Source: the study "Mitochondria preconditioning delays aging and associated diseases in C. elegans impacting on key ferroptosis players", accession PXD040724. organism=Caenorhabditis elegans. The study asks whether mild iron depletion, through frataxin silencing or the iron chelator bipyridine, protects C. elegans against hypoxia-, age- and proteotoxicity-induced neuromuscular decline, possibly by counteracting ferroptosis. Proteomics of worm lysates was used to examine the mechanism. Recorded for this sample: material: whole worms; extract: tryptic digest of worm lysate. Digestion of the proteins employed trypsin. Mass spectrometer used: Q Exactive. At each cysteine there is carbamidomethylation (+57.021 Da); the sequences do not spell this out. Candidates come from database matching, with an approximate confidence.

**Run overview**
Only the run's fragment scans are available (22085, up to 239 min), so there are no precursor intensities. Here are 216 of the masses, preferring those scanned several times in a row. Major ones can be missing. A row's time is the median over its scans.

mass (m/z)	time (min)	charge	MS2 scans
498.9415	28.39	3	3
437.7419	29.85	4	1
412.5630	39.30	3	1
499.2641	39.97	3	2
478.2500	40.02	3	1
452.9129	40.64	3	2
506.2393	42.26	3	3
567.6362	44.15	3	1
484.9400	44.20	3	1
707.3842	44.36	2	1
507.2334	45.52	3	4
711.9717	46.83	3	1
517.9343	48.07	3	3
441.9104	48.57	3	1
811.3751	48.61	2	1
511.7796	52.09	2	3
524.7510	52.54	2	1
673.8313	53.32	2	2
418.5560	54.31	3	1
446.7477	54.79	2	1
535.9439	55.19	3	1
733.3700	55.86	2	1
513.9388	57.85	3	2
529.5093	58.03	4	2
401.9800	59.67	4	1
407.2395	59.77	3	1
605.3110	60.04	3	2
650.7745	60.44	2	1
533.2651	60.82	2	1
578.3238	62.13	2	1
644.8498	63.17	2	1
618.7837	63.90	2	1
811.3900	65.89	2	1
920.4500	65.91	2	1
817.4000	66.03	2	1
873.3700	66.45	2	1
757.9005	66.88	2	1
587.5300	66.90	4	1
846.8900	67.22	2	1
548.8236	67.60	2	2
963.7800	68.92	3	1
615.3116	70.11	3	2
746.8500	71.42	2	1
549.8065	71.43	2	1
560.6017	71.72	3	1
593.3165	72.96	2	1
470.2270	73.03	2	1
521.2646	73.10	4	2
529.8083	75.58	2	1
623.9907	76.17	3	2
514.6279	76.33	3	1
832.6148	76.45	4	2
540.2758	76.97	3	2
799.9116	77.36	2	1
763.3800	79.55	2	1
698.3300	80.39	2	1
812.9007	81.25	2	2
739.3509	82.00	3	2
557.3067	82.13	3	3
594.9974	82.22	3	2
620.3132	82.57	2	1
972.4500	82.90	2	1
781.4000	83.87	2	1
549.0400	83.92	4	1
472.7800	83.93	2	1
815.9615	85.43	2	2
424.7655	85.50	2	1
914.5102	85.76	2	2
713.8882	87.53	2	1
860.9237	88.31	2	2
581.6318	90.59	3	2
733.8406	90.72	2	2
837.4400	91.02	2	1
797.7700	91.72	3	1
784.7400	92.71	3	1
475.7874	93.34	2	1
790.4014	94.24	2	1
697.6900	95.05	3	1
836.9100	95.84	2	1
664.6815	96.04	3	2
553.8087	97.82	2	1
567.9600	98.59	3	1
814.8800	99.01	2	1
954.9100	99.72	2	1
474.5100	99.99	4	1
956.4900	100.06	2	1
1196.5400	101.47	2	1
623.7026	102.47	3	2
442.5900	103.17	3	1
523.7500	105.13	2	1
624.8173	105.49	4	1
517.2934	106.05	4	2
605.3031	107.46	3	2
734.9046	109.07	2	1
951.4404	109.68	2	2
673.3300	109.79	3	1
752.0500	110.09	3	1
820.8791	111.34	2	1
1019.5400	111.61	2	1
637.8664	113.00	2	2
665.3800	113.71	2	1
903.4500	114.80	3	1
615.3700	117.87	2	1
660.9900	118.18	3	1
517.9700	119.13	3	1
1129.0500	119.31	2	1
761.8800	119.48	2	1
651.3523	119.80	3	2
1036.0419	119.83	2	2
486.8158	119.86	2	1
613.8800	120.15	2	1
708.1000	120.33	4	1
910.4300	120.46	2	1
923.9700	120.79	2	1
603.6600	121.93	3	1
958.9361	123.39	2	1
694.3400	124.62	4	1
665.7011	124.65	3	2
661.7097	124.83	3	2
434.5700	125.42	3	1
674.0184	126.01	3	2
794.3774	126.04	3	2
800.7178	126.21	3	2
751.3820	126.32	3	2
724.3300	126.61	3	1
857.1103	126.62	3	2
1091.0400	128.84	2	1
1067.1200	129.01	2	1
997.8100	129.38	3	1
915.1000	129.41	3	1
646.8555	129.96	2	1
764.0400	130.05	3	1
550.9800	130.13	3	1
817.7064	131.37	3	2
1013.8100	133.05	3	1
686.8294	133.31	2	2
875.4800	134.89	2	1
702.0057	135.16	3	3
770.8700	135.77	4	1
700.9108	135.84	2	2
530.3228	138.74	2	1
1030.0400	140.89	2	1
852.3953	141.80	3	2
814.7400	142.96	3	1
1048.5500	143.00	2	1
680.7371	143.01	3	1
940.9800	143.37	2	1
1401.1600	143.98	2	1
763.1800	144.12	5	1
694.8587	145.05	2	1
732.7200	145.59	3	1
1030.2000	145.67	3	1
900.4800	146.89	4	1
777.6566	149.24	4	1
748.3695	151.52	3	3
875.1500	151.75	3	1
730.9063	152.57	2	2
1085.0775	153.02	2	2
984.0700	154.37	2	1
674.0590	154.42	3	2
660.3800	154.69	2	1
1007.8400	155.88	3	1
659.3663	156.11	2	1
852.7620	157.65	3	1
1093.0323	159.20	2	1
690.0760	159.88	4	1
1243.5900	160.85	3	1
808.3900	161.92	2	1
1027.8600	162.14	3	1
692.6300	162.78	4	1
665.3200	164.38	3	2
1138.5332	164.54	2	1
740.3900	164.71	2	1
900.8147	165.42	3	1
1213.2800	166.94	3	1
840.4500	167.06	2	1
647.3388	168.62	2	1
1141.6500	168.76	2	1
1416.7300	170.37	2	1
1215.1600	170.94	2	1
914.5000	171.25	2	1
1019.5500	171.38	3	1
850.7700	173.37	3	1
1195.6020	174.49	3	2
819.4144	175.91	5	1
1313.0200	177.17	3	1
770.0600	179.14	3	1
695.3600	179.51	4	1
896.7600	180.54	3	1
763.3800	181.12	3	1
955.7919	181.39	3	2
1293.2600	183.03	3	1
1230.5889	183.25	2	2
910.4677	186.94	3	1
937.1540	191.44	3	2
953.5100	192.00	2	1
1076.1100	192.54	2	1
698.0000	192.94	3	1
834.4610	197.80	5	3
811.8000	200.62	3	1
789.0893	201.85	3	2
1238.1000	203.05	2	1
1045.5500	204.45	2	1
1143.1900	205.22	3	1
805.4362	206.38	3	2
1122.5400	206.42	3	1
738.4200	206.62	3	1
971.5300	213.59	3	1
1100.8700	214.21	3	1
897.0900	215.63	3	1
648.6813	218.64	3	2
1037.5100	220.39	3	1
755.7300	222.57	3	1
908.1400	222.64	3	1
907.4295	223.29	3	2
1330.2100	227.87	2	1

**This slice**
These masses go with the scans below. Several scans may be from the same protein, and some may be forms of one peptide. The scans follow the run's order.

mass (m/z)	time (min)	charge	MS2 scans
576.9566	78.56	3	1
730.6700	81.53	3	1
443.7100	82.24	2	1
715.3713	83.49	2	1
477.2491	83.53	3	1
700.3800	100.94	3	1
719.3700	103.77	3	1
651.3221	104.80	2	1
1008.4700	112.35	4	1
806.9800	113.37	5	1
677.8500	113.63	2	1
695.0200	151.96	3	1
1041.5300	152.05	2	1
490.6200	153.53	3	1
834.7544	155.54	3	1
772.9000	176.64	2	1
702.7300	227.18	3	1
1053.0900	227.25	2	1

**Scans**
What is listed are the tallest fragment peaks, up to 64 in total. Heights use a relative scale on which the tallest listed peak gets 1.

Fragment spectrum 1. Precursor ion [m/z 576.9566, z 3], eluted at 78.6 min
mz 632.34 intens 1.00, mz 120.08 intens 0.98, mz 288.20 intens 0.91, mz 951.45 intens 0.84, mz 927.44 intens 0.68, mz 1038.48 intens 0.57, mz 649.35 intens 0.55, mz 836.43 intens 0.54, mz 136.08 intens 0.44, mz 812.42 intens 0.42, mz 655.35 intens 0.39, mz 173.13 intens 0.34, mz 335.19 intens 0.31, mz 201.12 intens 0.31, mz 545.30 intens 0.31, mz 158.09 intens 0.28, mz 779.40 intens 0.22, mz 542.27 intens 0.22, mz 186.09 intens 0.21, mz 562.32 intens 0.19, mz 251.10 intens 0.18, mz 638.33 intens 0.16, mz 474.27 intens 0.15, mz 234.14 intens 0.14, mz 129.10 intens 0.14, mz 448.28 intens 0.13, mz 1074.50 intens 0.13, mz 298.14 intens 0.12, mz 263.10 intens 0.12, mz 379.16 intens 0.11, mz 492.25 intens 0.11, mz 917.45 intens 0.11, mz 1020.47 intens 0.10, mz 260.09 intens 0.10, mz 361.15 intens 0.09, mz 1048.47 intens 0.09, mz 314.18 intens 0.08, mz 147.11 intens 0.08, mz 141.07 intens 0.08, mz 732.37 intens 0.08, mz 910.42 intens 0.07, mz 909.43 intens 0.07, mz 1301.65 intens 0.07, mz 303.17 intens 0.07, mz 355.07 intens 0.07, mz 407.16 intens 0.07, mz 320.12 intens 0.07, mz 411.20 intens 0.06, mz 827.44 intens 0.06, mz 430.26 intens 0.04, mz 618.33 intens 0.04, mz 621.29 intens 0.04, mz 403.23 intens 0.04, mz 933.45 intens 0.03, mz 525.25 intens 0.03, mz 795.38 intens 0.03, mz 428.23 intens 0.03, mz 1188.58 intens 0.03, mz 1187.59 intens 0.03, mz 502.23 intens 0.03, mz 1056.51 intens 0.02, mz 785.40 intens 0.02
Ions assigned:
147.11,y1
234.14,y2
335.19,y3
448.28,y4
562.32,y5
649.35,y6
812.42,y7
927.44,y8
1074.50,y9
1187.59,y10
1301.65,y11
186.09,b2
428.23,b4
542.27,b5
655.35,b6
917.45,b8
129.10,y1-H2O
430.26,y4-H2O
632.34,y6-NH3
795.38,y7-NH3
909.43,y8-H2O
910.42,y8-NH3
1056.51,y9-H2O
411.20,b4-NH3
525.25,b5-NH3
638.33,b6-NH3
785.40,b7-NH3
158.09,a2
251.10,internal YS
263.10,internal FD
314.18,internal ANK
120.08,imm(F)
136.08,imm(Y)
1188.58,y10+i
Shortlist:
#1 NANKNLFDYSNLTSK, probability 0.99
Probably mixed in: LSDGFSAADLR, 2+, precursor 576.29. Ions: b2 201.12, y2 288.20, y3 403.23, y4 474.27, y5 545.30, y7 779.40, y8 836.43, y9 951.45, y10 1038.48

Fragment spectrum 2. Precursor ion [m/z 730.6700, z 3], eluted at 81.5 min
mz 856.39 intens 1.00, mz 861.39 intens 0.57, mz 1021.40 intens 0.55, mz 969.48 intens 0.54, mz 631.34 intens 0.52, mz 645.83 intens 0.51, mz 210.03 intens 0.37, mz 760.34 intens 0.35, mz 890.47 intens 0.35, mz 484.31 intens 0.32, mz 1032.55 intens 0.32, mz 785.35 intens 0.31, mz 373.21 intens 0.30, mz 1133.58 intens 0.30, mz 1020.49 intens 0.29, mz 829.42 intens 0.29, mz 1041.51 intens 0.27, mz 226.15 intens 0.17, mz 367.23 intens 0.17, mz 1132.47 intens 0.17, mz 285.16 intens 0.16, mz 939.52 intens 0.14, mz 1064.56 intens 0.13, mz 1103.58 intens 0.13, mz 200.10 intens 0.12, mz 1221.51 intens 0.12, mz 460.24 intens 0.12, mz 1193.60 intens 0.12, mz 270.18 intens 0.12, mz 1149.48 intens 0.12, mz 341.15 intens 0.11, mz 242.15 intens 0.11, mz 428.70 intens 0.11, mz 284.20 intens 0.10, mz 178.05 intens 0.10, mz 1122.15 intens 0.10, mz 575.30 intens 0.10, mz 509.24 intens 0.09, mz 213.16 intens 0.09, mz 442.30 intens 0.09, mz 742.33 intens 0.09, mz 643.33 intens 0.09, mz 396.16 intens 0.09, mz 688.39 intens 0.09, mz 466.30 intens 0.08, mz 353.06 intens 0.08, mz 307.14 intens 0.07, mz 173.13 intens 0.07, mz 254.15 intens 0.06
Ions assigned:
373.21,y3
460.24,y4
760.34,y7
861.39,y8
1149.48,y10
396.16,b4
509.24,b5
785.35,b7
856.39,b8
428.70,b8²⁺
969.48,b9
742.33,y7-H2O
1132.47,y10-NH3
Shortlist:
#1 NSGHLFEAIAQCTGENSPKE with an M+1 precursor, probability 0.98

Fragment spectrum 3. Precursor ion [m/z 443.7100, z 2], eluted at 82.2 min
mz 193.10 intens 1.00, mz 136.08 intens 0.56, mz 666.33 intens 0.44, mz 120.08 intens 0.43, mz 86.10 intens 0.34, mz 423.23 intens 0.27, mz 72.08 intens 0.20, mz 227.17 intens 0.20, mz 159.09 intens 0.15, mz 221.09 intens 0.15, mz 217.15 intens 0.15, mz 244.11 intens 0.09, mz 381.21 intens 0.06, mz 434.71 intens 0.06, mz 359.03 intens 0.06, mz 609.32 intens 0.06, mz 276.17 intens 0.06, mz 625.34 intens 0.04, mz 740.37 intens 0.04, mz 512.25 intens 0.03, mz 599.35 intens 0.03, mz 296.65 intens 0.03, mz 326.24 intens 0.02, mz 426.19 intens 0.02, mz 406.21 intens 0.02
Ions assigned:
276.17,y2
423.23,y3
609.32,y4
666.33,y5
221.09,b2
406.21,y3-NH3
296.65,y4-NH3²⁺
193.10,a2
434.71,prec-H2O²⁺
244.11,internal GW
120.08,imm(F)
136.08,imm(Y)
159.09,imm(W)
Shortlist:
#1 GYGWFTR, probability 0.90

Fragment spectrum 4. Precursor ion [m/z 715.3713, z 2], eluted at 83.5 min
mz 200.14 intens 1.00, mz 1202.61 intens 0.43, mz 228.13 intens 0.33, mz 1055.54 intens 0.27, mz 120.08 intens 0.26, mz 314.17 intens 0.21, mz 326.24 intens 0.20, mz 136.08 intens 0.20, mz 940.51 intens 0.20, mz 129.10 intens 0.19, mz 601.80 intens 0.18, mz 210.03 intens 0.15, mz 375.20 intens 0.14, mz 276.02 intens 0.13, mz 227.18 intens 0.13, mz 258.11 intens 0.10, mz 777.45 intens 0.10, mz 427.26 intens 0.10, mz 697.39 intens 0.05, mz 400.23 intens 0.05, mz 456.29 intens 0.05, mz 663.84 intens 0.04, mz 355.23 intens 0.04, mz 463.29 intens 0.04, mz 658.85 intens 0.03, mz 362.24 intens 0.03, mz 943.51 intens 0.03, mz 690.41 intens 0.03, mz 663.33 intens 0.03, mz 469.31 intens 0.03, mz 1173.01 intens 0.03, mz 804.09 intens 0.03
Ions assigned:
362.24,y3
463.29,y4
690.41,y6
777.45,y7
940.51,y8
1055.54,y9
1202.61,y10
601.80,y10²⁺
228.13,b2
375.20,b3
129.10,y1-H2O
200.14,a2
120.08,imm(F)
136.08,imm(Y)
Shortlist:
#1 NLFDYSNLTSKK, probability 0.99

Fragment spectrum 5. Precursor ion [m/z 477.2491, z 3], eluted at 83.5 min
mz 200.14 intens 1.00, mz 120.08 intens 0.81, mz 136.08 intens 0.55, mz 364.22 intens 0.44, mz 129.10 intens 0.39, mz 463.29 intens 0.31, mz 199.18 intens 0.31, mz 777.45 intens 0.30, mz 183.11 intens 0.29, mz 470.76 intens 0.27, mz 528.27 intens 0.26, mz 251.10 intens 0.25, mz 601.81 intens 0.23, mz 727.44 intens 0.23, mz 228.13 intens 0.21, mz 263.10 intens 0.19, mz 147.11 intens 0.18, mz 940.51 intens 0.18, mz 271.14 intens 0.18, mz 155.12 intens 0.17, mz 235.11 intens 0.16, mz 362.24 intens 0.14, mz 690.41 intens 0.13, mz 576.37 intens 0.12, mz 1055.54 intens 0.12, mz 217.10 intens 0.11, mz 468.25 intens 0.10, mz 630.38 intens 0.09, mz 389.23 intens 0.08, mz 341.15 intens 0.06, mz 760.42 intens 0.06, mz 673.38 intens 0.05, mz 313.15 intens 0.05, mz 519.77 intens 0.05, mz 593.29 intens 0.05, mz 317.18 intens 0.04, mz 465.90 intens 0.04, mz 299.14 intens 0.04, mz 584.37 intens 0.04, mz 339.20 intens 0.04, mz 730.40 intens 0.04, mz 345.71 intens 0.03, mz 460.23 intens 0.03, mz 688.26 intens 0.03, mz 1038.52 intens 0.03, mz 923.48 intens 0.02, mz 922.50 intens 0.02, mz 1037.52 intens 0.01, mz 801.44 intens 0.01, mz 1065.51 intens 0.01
The same neutral mass as scan 4, at another charge and at about the same time. Shared peaks include scan 4's b2, y3, y4, y6, y7, y8, y9 and y10²⁺.
Ions assigned:
147.11,y1
362.24,y3
463.29,y4
576.37,y5
690.41,y6
345.71,y6²⁺
777.45,y7
389.23,y7²⁺
940.51,y8
470.76,y8²⁺
1055.54,y9
528.27,y9²⁺
601.81,y10²⁺
228.13,b2
129.10,y1-H2O
673.38,y6-NH3
760.42,y7-NH3
922.50,y8-H2O
923.48,y8-NH3
1037.52,y9-H2O
1038.52,y9-NH3
593.29,y10-NH3²⁺
200.14,a2
235.11,internal FD-CO
251.10,internal YS
263.10,internal FD
317.18,internal TSK
120.08,imm(F)
136.08,imm(Y)
Shortlist:
#1 NLFDYSNLTSKK, probability 0.99

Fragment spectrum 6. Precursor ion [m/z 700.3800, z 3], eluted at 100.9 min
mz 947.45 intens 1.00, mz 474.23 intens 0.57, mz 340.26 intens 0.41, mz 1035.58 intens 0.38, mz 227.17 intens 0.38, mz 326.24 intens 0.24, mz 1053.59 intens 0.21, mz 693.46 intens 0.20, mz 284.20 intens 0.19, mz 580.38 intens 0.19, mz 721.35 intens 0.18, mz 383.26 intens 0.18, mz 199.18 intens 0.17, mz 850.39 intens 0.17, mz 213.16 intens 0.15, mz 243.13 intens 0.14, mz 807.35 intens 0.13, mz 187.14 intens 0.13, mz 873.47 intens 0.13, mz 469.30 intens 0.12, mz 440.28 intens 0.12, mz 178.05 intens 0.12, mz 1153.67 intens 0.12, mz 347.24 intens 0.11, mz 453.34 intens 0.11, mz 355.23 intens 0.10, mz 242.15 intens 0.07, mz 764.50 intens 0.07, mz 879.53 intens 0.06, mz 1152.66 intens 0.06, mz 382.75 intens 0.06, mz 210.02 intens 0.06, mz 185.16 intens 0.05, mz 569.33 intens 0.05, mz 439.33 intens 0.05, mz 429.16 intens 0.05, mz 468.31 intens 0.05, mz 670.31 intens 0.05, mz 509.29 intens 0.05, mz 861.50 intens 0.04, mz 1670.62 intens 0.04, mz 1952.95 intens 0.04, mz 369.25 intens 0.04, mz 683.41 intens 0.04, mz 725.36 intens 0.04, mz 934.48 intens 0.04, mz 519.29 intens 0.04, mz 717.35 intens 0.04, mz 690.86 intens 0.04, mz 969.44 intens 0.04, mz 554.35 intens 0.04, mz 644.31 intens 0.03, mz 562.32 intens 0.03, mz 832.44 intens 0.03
Ions assigned:
519.29,y5
721.35,y7
850.39,y8
947.45,y9
474.23,y9²⁺
580.38,b6
693.46,b7
347.24,b7²⁺
764.50,b8
382.75,b8²⁺
879.53,b9
1053.59,b11
1152.66,b12
1035.58,b11-H2O
199.18,internal II-CO
227.17,internal II
242.15,internal LAG
340.26,internal III
429.16,internal PESD
Shortlist:
#1 KGAPIIIADSSVPESDLAGMK, probability 0.90

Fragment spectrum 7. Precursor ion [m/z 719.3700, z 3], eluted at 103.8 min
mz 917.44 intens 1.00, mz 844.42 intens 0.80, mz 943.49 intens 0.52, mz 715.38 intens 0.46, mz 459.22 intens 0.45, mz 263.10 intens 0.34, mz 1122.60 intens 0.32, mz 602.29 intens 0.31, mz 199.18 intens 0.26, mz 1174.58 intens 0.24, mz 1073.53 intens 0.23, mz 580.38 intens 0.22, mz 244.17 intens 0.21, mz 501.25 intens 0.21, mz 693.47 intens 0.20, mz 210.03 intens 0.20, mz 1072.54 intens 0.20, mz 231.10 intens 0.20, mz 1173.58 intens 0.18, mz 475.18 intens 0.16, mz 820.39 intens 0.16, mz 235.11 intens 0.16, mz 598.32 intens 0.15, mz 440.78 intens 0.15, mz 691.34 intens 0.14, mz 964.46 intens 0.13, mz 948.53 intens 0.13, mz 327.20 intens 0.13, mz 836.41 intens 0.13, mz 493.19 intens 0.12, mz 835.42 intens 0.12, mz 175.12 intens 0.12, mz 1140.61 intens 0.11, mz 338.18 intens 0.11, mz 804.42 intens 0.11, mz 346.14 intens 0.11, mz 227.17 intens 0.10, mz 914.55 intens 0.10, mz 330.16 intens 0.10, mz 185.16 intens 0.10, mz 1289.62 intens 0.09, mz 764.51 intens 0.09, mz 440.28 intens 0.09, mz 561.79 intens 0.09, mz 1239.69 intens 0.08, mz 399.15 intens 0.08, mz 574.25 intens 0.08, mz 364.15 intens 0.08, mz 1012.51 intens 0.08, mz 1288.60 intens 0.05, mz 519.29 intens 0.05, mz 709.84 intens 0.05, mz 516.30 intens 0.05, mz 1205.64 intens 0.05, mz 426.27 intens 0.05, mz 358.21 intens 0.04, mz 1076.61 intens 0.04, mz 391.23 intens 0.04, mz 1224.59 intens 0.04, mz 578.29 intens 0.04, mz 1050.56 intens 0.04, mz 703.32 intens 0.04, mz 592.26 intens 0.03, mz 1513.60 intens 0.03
Ions assigned:
519.29,y5
691.34,y7
820.39,y8
917.44,y9
459.22,y9²⁺
580.38,b6
693.47,b7
764.51,b8
1140.61,b11
836.41,y16-H2O²⁺
1122.60,b11-H2O
399.15,internal PEGD
Shortlist:
#1 KGAPIIIADCTVPEGDLAGMK, probability 0.90

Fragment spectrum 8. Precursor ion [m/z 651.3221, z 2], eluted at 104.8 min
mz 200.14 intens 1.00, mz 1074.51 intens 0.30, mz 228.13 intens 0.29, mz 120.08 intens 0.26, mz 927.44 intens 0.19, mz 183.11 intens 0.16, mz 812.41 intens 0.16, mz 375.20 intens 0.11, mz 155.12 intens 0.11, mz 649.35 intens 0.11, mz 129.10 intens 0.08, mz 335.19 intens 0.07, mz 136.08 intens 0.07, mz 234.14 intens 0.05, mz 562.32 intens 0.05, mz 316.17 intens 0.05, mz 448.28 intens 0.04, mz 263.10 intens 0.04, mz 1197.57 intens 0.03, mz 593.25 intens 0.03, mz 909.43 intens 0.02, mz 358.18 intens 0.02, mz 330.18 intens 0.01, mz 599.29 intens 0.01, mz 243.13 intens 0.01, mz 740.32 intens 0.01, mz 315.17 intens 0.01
Against scan 5, the neutral mass is about 128.10 Da lighter. The peaks in common include that scan's b2. Moved by the same mass: scan 5's y3 to 234.14 (y2 here), y4 to 335.19 (y3 here), y5 to 448.28 (y4 here), y6 to 562.32 (y5 here), y7 to 649.35 (y6 here).
Ions assigned:
234.14,y2
335.19,y3
448.28,y4
562.32,y5
649.35,y6
812.41,y7
927.44,y8
1074.51,y9
228.13,b2
375.20,b3
740.32,b6
129.10,y1-H2O
909.43,y8-H2O
358.18,b3-NH3
200.14,a2
263.10,internal FD
315.17,internal SNL
120.08,imm(F)
136.08,imm(Y)
Shortlist:
#1 NLFDYSNLTSK, probability 0.99

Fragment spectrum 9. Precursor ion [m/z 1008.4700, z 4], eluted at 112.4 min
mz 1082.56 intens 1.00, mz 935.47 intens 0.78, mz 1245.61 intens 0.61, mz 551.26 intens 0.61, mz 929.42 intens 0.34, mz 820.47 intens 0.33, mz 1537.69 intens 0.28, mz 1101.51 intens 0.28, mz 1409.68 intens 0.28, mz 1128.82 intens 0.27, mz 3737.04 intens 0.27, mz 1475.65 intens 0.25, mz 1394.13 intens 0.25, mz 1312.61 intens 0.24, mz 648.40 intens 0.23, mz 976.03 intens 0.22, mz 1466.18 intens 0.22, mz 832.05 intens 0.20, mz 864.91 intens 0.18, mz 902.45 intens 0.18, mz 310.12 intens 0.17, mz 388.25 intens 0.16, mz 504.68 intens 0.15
Ions assigned:
388.25,y3
648.40,y5
820.47,y7
935.47,y8
1082.56,y9
1245.61,y10
1537.69,y12
310.12,b3
1101.51,b9
551.26,b9²⁺
Shortlist:
#1 DGHLFEHHKPLEEGESKEETYEYYFDGDFLIQK with an M+1 precursor, probability 0.90

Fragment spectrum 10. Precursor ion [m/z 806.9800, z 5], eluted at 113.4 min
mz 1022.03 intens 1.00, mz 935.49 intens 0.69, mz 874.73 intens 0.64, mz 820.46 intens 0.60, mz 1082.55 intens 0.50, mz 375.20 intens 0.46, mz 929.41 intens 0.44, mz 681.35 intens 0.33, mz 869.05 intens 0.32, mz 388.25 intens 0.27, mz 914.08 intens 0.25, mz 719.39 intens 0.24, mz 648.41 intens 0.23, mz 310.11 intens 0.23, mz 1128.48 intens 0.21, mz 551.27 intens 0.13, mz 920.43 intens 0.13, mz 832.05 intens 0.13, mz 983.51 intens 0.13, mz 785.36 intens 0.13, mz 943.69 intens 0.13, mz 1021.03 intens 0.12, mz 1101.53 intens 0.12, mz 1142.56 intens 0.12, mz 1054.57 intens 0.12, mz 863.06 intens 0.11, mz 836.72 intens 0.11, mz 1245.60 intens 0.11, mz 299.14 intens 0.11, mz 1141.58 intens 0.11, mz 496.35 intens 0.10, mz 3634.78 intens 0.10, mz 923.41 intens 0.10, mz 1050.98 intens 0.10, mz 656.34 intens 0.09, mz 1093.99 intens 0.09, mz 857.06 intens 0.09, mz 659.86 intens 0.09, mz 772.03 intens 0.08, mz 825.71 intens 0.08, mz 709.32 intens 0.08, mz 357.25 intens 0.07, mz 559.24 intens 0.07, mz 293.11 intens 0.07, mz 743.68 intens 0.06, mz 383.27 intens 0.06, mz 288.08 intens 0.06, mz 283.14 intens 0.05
Ions assigned:
388.25,y3
648.41,y5
820.46,y7
935.49,y8
1082.55,y9
1245.60,y10
310.11,b3
1101.53,b9
551.27,b9²⁺
656.34,b11²⁺
785.36,b13²⁺
743.68,b19³⁺
874.73,b22³⁺
288.08,internal DGD
Shortlist:
#1 DGHLFEHHKPLEEGESKEETYEYYFDGDFLIQK with an M+1 precursor, probability 0.90

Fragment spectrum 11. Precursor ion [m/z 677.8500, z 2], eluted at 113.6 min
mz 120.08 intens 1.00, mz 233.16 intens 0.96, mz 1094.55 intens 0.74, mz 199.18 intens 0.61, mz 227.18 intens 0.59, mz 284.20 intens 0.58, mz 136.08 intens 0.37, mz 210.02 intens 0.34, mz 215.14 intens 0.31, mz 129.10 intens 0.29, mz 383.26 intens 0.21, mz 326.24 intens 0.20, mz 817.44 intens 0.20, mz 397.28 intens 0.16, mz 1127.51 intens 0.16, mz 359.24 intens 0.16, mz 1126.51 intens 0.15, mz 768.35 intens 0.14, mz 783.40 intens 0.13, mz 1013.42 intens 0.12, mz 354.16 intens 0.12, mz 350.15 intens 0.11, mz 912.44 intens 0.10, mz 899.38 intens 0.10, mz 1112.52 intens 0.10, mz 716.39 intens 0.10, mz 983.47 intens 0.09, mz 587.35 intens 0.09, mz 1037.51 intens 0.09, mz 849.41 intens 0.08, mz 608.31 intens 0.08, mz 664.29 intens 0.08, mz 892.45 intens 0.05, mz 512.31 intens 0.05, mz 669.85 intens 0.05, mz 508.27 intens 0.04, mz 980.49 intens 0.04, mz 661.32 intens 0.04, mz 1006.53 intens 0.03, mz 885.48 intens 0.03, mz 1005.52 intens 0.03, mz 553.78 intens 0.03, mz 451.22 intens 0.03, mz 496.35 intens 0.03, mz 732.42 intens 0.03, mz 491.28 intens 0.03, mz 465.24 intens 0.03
Ions assigned:
359.24,y3
587.35,y5
716.39,y6
817.44,y7
980.49,y8
1037.51,y9
1094.55,y10
768.35,b7
233.16,a2
120.08,imm(F)
136.08,imm(Y)
Shortlist:
#1 FIGGYTELDALR, probability 0.99

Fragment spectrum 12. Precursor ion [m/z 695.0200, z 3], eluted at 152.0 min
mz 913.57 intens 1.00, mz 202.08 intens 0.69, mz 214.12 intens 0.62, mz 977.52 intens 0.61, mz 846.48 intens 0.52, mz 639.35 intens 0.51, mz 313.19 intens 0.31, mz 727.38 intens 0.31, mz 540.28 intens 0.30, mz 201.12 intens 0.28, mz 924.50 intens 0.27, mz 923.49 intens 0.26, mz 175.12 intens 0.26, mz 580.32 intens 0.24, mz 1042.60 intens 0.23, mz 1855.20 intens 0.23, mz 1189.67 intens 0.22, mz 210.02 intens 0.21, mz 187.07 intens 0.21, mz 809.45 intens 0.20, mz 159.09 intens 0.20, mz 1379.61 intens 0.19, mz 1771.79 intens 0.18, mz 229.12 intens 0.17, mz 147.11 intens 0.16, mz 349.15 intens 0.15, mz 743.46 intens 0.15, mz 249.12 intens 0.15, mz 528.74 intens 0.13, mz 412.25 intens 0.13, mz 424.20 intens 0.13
Ions assigned:
175.12,y1
540.28,y4
639.35,y5
809.45,y7
923.49,y8
924.50,y8+i
Shortlist:
#1 ASQPDDYLGIVNGLVYTTR with an M+1 precursor, probability 0.80
#2 ASQ[Deamidated]PDDYLGIVNGLVYTTR, probability 0.05
Either deamidation, or the instrument picked a heavier isotope.

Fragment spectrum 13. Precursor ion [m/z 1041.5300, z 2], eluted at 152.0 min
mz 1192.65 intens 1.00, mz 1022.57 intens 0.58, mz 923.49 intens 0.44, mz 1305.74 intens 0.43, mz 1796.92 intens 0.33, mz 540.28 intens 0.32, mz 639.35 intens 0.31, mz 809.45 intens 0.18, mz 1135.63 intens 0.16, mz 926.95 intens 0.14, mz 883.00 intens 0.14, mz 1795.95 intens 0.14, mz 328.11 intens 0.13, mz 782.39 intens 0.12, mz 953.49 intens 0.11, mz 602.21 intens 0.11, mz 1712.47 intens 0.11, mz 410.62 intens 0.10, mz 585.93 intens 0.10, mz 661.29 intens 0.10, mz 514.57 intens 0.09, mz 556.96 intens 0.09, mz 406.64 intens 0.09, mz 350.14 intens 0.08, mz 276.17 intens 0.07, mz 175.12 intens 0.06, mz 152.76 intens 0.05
Ions assigned:
175.12,y1
276.17,y2
540.28,y4
639.35,y5
809.45,y7
923.49,y8
1022.57,y9
1135.63,y10
1192.65,y11
1305.74,y12
1795.95,y16
953.49,y17-H2O²⁺
328.11,internal PDD
Shortlist:
#1 ASQPDDYLGIVNGLVYTTR, probability 0.99

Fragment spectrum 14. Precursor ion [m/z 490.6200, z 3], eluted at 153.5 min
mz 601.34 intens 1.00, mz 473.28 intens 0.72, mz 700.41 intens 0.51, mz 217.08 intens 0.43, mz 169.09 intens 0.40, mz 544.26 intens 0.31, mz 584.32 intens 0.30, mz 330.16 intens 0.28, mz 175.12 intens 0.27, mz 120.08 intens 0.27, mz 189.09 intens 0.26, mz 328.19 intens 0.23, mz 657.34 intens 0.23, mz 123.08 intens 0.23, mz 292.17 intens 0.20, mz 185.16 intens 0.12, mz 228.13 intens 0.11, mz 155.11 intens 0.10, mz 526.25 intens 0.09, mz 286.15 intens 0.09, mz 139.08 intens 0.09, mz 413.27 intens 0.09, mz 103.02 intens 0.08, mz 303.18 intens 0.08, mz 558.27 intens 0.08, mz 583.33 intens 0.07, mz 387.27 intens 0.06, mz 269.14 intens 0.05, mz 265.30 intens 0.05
Ions assigned:
175.12,y1
303.18,y2
473.28,y4
601.34,y5
700.41,y6
217.08,b2
330.16,b3
544.26,b5
657.34,b6
286.15,y2-NH3
584.32,y5-NH3
526.25,b5-H2O
189.09,a2
228.13,internal VQ
328.19,internal IVD
Shortlist:
#1 SEIVDILVQGLQR, probability 0.90

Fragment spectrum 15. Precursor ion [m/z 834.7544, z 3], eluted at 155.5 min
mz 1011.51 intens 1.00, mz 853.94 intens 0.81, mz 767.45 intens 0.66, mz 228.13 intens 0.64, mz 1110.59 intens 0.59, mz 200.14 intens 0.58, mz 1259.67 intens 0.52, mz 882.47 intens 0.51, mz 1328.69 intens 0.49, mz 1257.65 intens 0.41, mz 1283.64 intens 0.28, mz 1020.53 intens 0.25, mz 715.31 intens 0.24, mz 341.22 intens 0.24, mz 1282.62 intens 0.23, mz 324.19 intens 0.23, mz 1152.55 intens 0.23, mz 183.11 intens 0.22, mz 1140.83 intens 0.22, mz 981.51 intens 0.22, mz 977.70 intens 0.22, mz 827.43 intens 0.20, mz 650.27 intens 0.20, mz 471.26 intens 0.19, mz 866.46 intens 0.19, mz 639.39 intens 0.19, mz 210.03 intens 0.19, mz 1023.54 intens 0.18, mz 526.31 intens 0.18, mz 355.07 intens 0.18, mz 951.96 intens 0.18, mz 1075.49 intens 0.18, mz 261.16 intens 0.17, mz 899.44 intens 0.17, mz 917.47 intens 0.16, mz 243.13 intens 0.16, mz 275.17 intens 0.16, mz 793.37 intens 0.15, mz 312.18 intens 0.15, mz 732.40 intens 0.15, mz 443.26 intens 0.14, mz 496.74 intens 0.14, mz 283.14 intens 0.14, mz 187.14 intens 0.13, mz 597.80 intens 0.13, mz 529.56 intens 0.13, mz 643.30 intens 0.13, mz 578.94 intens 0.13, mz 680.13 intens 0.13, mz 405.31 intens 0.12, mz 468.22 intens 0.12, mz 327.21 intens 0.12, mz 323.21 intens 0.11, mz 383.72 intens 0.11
Ions assigned:
312.18,y2
526.31,y4
639.39,y5
767.45,y7
882.47,y8
1011.51,y9
1110.59,y10
1257.65,y11
1328.69,y12
228.13,b2
341.22,b3
1075.49,b9
323.21,b3-H2O
324.19,b3-NH3
471.26,b4-NH3
827.43,b7-H2O
200.14,a2
243.13,internal LE
261.16,internal LF
Shortlist:
#1 QVLFLEDDDVAFVEDGALTIHR, probability 0.99

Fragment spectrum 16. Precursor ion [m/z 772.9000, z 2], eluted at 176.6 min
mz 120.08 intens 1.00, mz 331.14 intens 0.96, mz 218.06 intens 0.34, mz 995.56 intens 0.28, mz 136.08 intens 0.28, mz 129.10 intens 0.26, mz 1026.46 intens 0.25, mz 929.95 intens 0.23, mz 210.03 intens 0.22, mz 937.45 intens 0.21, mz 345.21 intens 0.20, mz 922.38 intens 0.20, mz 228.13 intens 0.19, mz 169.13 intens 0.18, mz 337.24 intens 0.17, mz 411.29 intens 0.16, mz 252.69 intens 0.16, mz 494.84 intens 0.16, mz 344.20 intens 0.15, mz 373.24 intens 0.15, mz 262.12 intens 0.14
Ions assigned:
345.21,y3
995.56,y8
218.06,b2
331.14,b3
129.10,y1-H2O
228.13,internal LN
262.12,internal NF
120.08,imm(F)
136.08,imm(Y)
Shortlist:
#1 CGIFAYLNFLTPK with an M+1 precursor, probability 0.70
#2 something unlisted, probability 0.30

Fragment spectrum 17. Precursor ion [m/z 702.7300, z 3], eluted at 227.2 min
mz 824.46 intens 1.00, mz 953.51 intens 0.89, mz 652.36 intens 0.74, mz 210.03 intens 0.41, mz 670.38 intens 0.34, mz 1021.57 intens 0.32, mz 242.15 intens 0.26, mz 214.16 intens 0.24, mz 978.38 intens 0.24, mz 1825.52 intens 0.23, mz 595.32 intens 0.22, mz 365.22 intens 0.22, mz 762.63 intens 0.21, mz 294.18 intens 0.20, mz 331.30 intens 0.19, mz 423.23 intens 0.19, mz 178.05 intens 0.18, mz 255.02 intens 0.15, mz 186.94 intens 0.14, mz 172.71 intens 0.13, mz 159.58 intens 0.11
Ions assigned:
294.18,y2
365.22,y3
824.46,y8
953.51,y9
242.15,b2
670.38,b6
652.36,b6-H2O
1021.57,b9-H2O
214.16,a2
Shortlist:
#1 QLVETVIQQLEGAFALAFK with an M+1 precursor, probability 0.90

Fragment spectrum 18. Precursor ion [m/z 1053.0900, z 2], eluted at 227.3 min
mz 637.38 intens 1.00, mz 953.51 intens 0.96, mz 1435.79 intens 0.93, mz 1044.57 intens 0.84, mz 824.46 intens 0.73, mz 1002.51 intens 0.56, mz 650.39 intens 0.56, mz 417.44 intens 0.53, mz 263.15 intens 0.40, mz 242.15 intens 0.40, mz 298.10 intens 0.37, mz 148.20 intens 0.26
Ions assigned:
824.46,y8
953.51,y9
1435.79,y13
242.15,b2
1044.57,prec-NH3²⁺
Shortlist:
#1 QLVETVIQQLEGAFALAFK, probability 0.60
#2 something unlisted, probability 0.40

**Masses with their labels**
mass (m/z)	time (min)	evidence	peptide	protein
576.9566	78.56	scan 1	NANKNLFDYSNLTSK	lbp-2
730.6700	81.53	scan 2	NSGHLFEAIAQCTGENSPKE with an M+1 precursor	glrx-21
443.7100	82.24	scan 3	GYGWFTR	lbp-2 (or a close relative)
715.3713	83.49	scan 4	NLFDYSNLTSKK	lbp-2 (or a close relative)
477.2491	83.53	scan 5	NLFDYSNLTSKK	lbp-2 (or a close relative)
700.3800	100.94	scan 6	KGAPIIIADSSVPESDLAGMK	a variant or close relative of gfat-1
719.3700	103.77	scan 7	KGAPIIIADCTVPEGDLAGMK	gfat-1
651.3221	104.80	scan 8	NLFDYSNLTSK	lbp-2 (or a close relative)
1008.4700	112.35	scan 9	DGHLFEHHKPLEEGESKEETYEYYFDGDFLIQK with an M+1 precursor	lbp-2
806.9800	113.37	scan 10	DGHLFEHHKPLEEGESKEETYEYYFDGDFLIQK with an M+1 precursor	lbp-2
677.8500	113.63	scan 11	FIGGYTELDALR	glrx-21
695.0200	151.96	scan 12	ASQPDDYLGIVNGLVYTTR with an M+1 precursor (uncertain)	glrx-21
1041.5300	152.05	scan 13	ASQPDDYLGIVNGLVYTTR	glrx-21
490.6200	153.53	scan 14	SEIVDILVQGLQR	gfat-1
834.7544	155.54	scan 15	QVLFLEDDDVAFVEDGALTIHR	gfat-1
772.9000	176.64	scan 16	CGIFAYLNFLTPK with an M+1 precursor (uncertain)	gfat-1, if the peptide is right
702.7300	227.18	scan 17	QLVETVIQQLEGAFALAFK with an M+1 precursor	gfat-1
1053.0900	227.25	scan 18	QLVETVIQQLEGAFALAFK (uncertain)	gfat-1, if the peptide is right

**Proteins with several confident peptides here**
- Scans 1, 3, 4, 5, 8, 9 and 10: 5 peptides of Fatty acid-binding protein homolog 2 (lbp-2, Q20224). These scans cover residues 46-52, 67-82 and 113-145 of its 161 residues. 3 of the peptides could also come from a close relative.
- Scans 2, 11, 12 and 13: 3 peptides of Glutaredoxin domain-containing protein (glrx-21, Q9N4P2). These scans cover residues 57-75 and 88-119 of its 119 residues.
- Scans 6, 7, 14, 15 and 17: 5 peptides of glutamine--fructose-6-phosphate transaminase (isomerizing) (gfat-1, Q19130) or of its close relatives. Scans 16 and 18 may belong here too.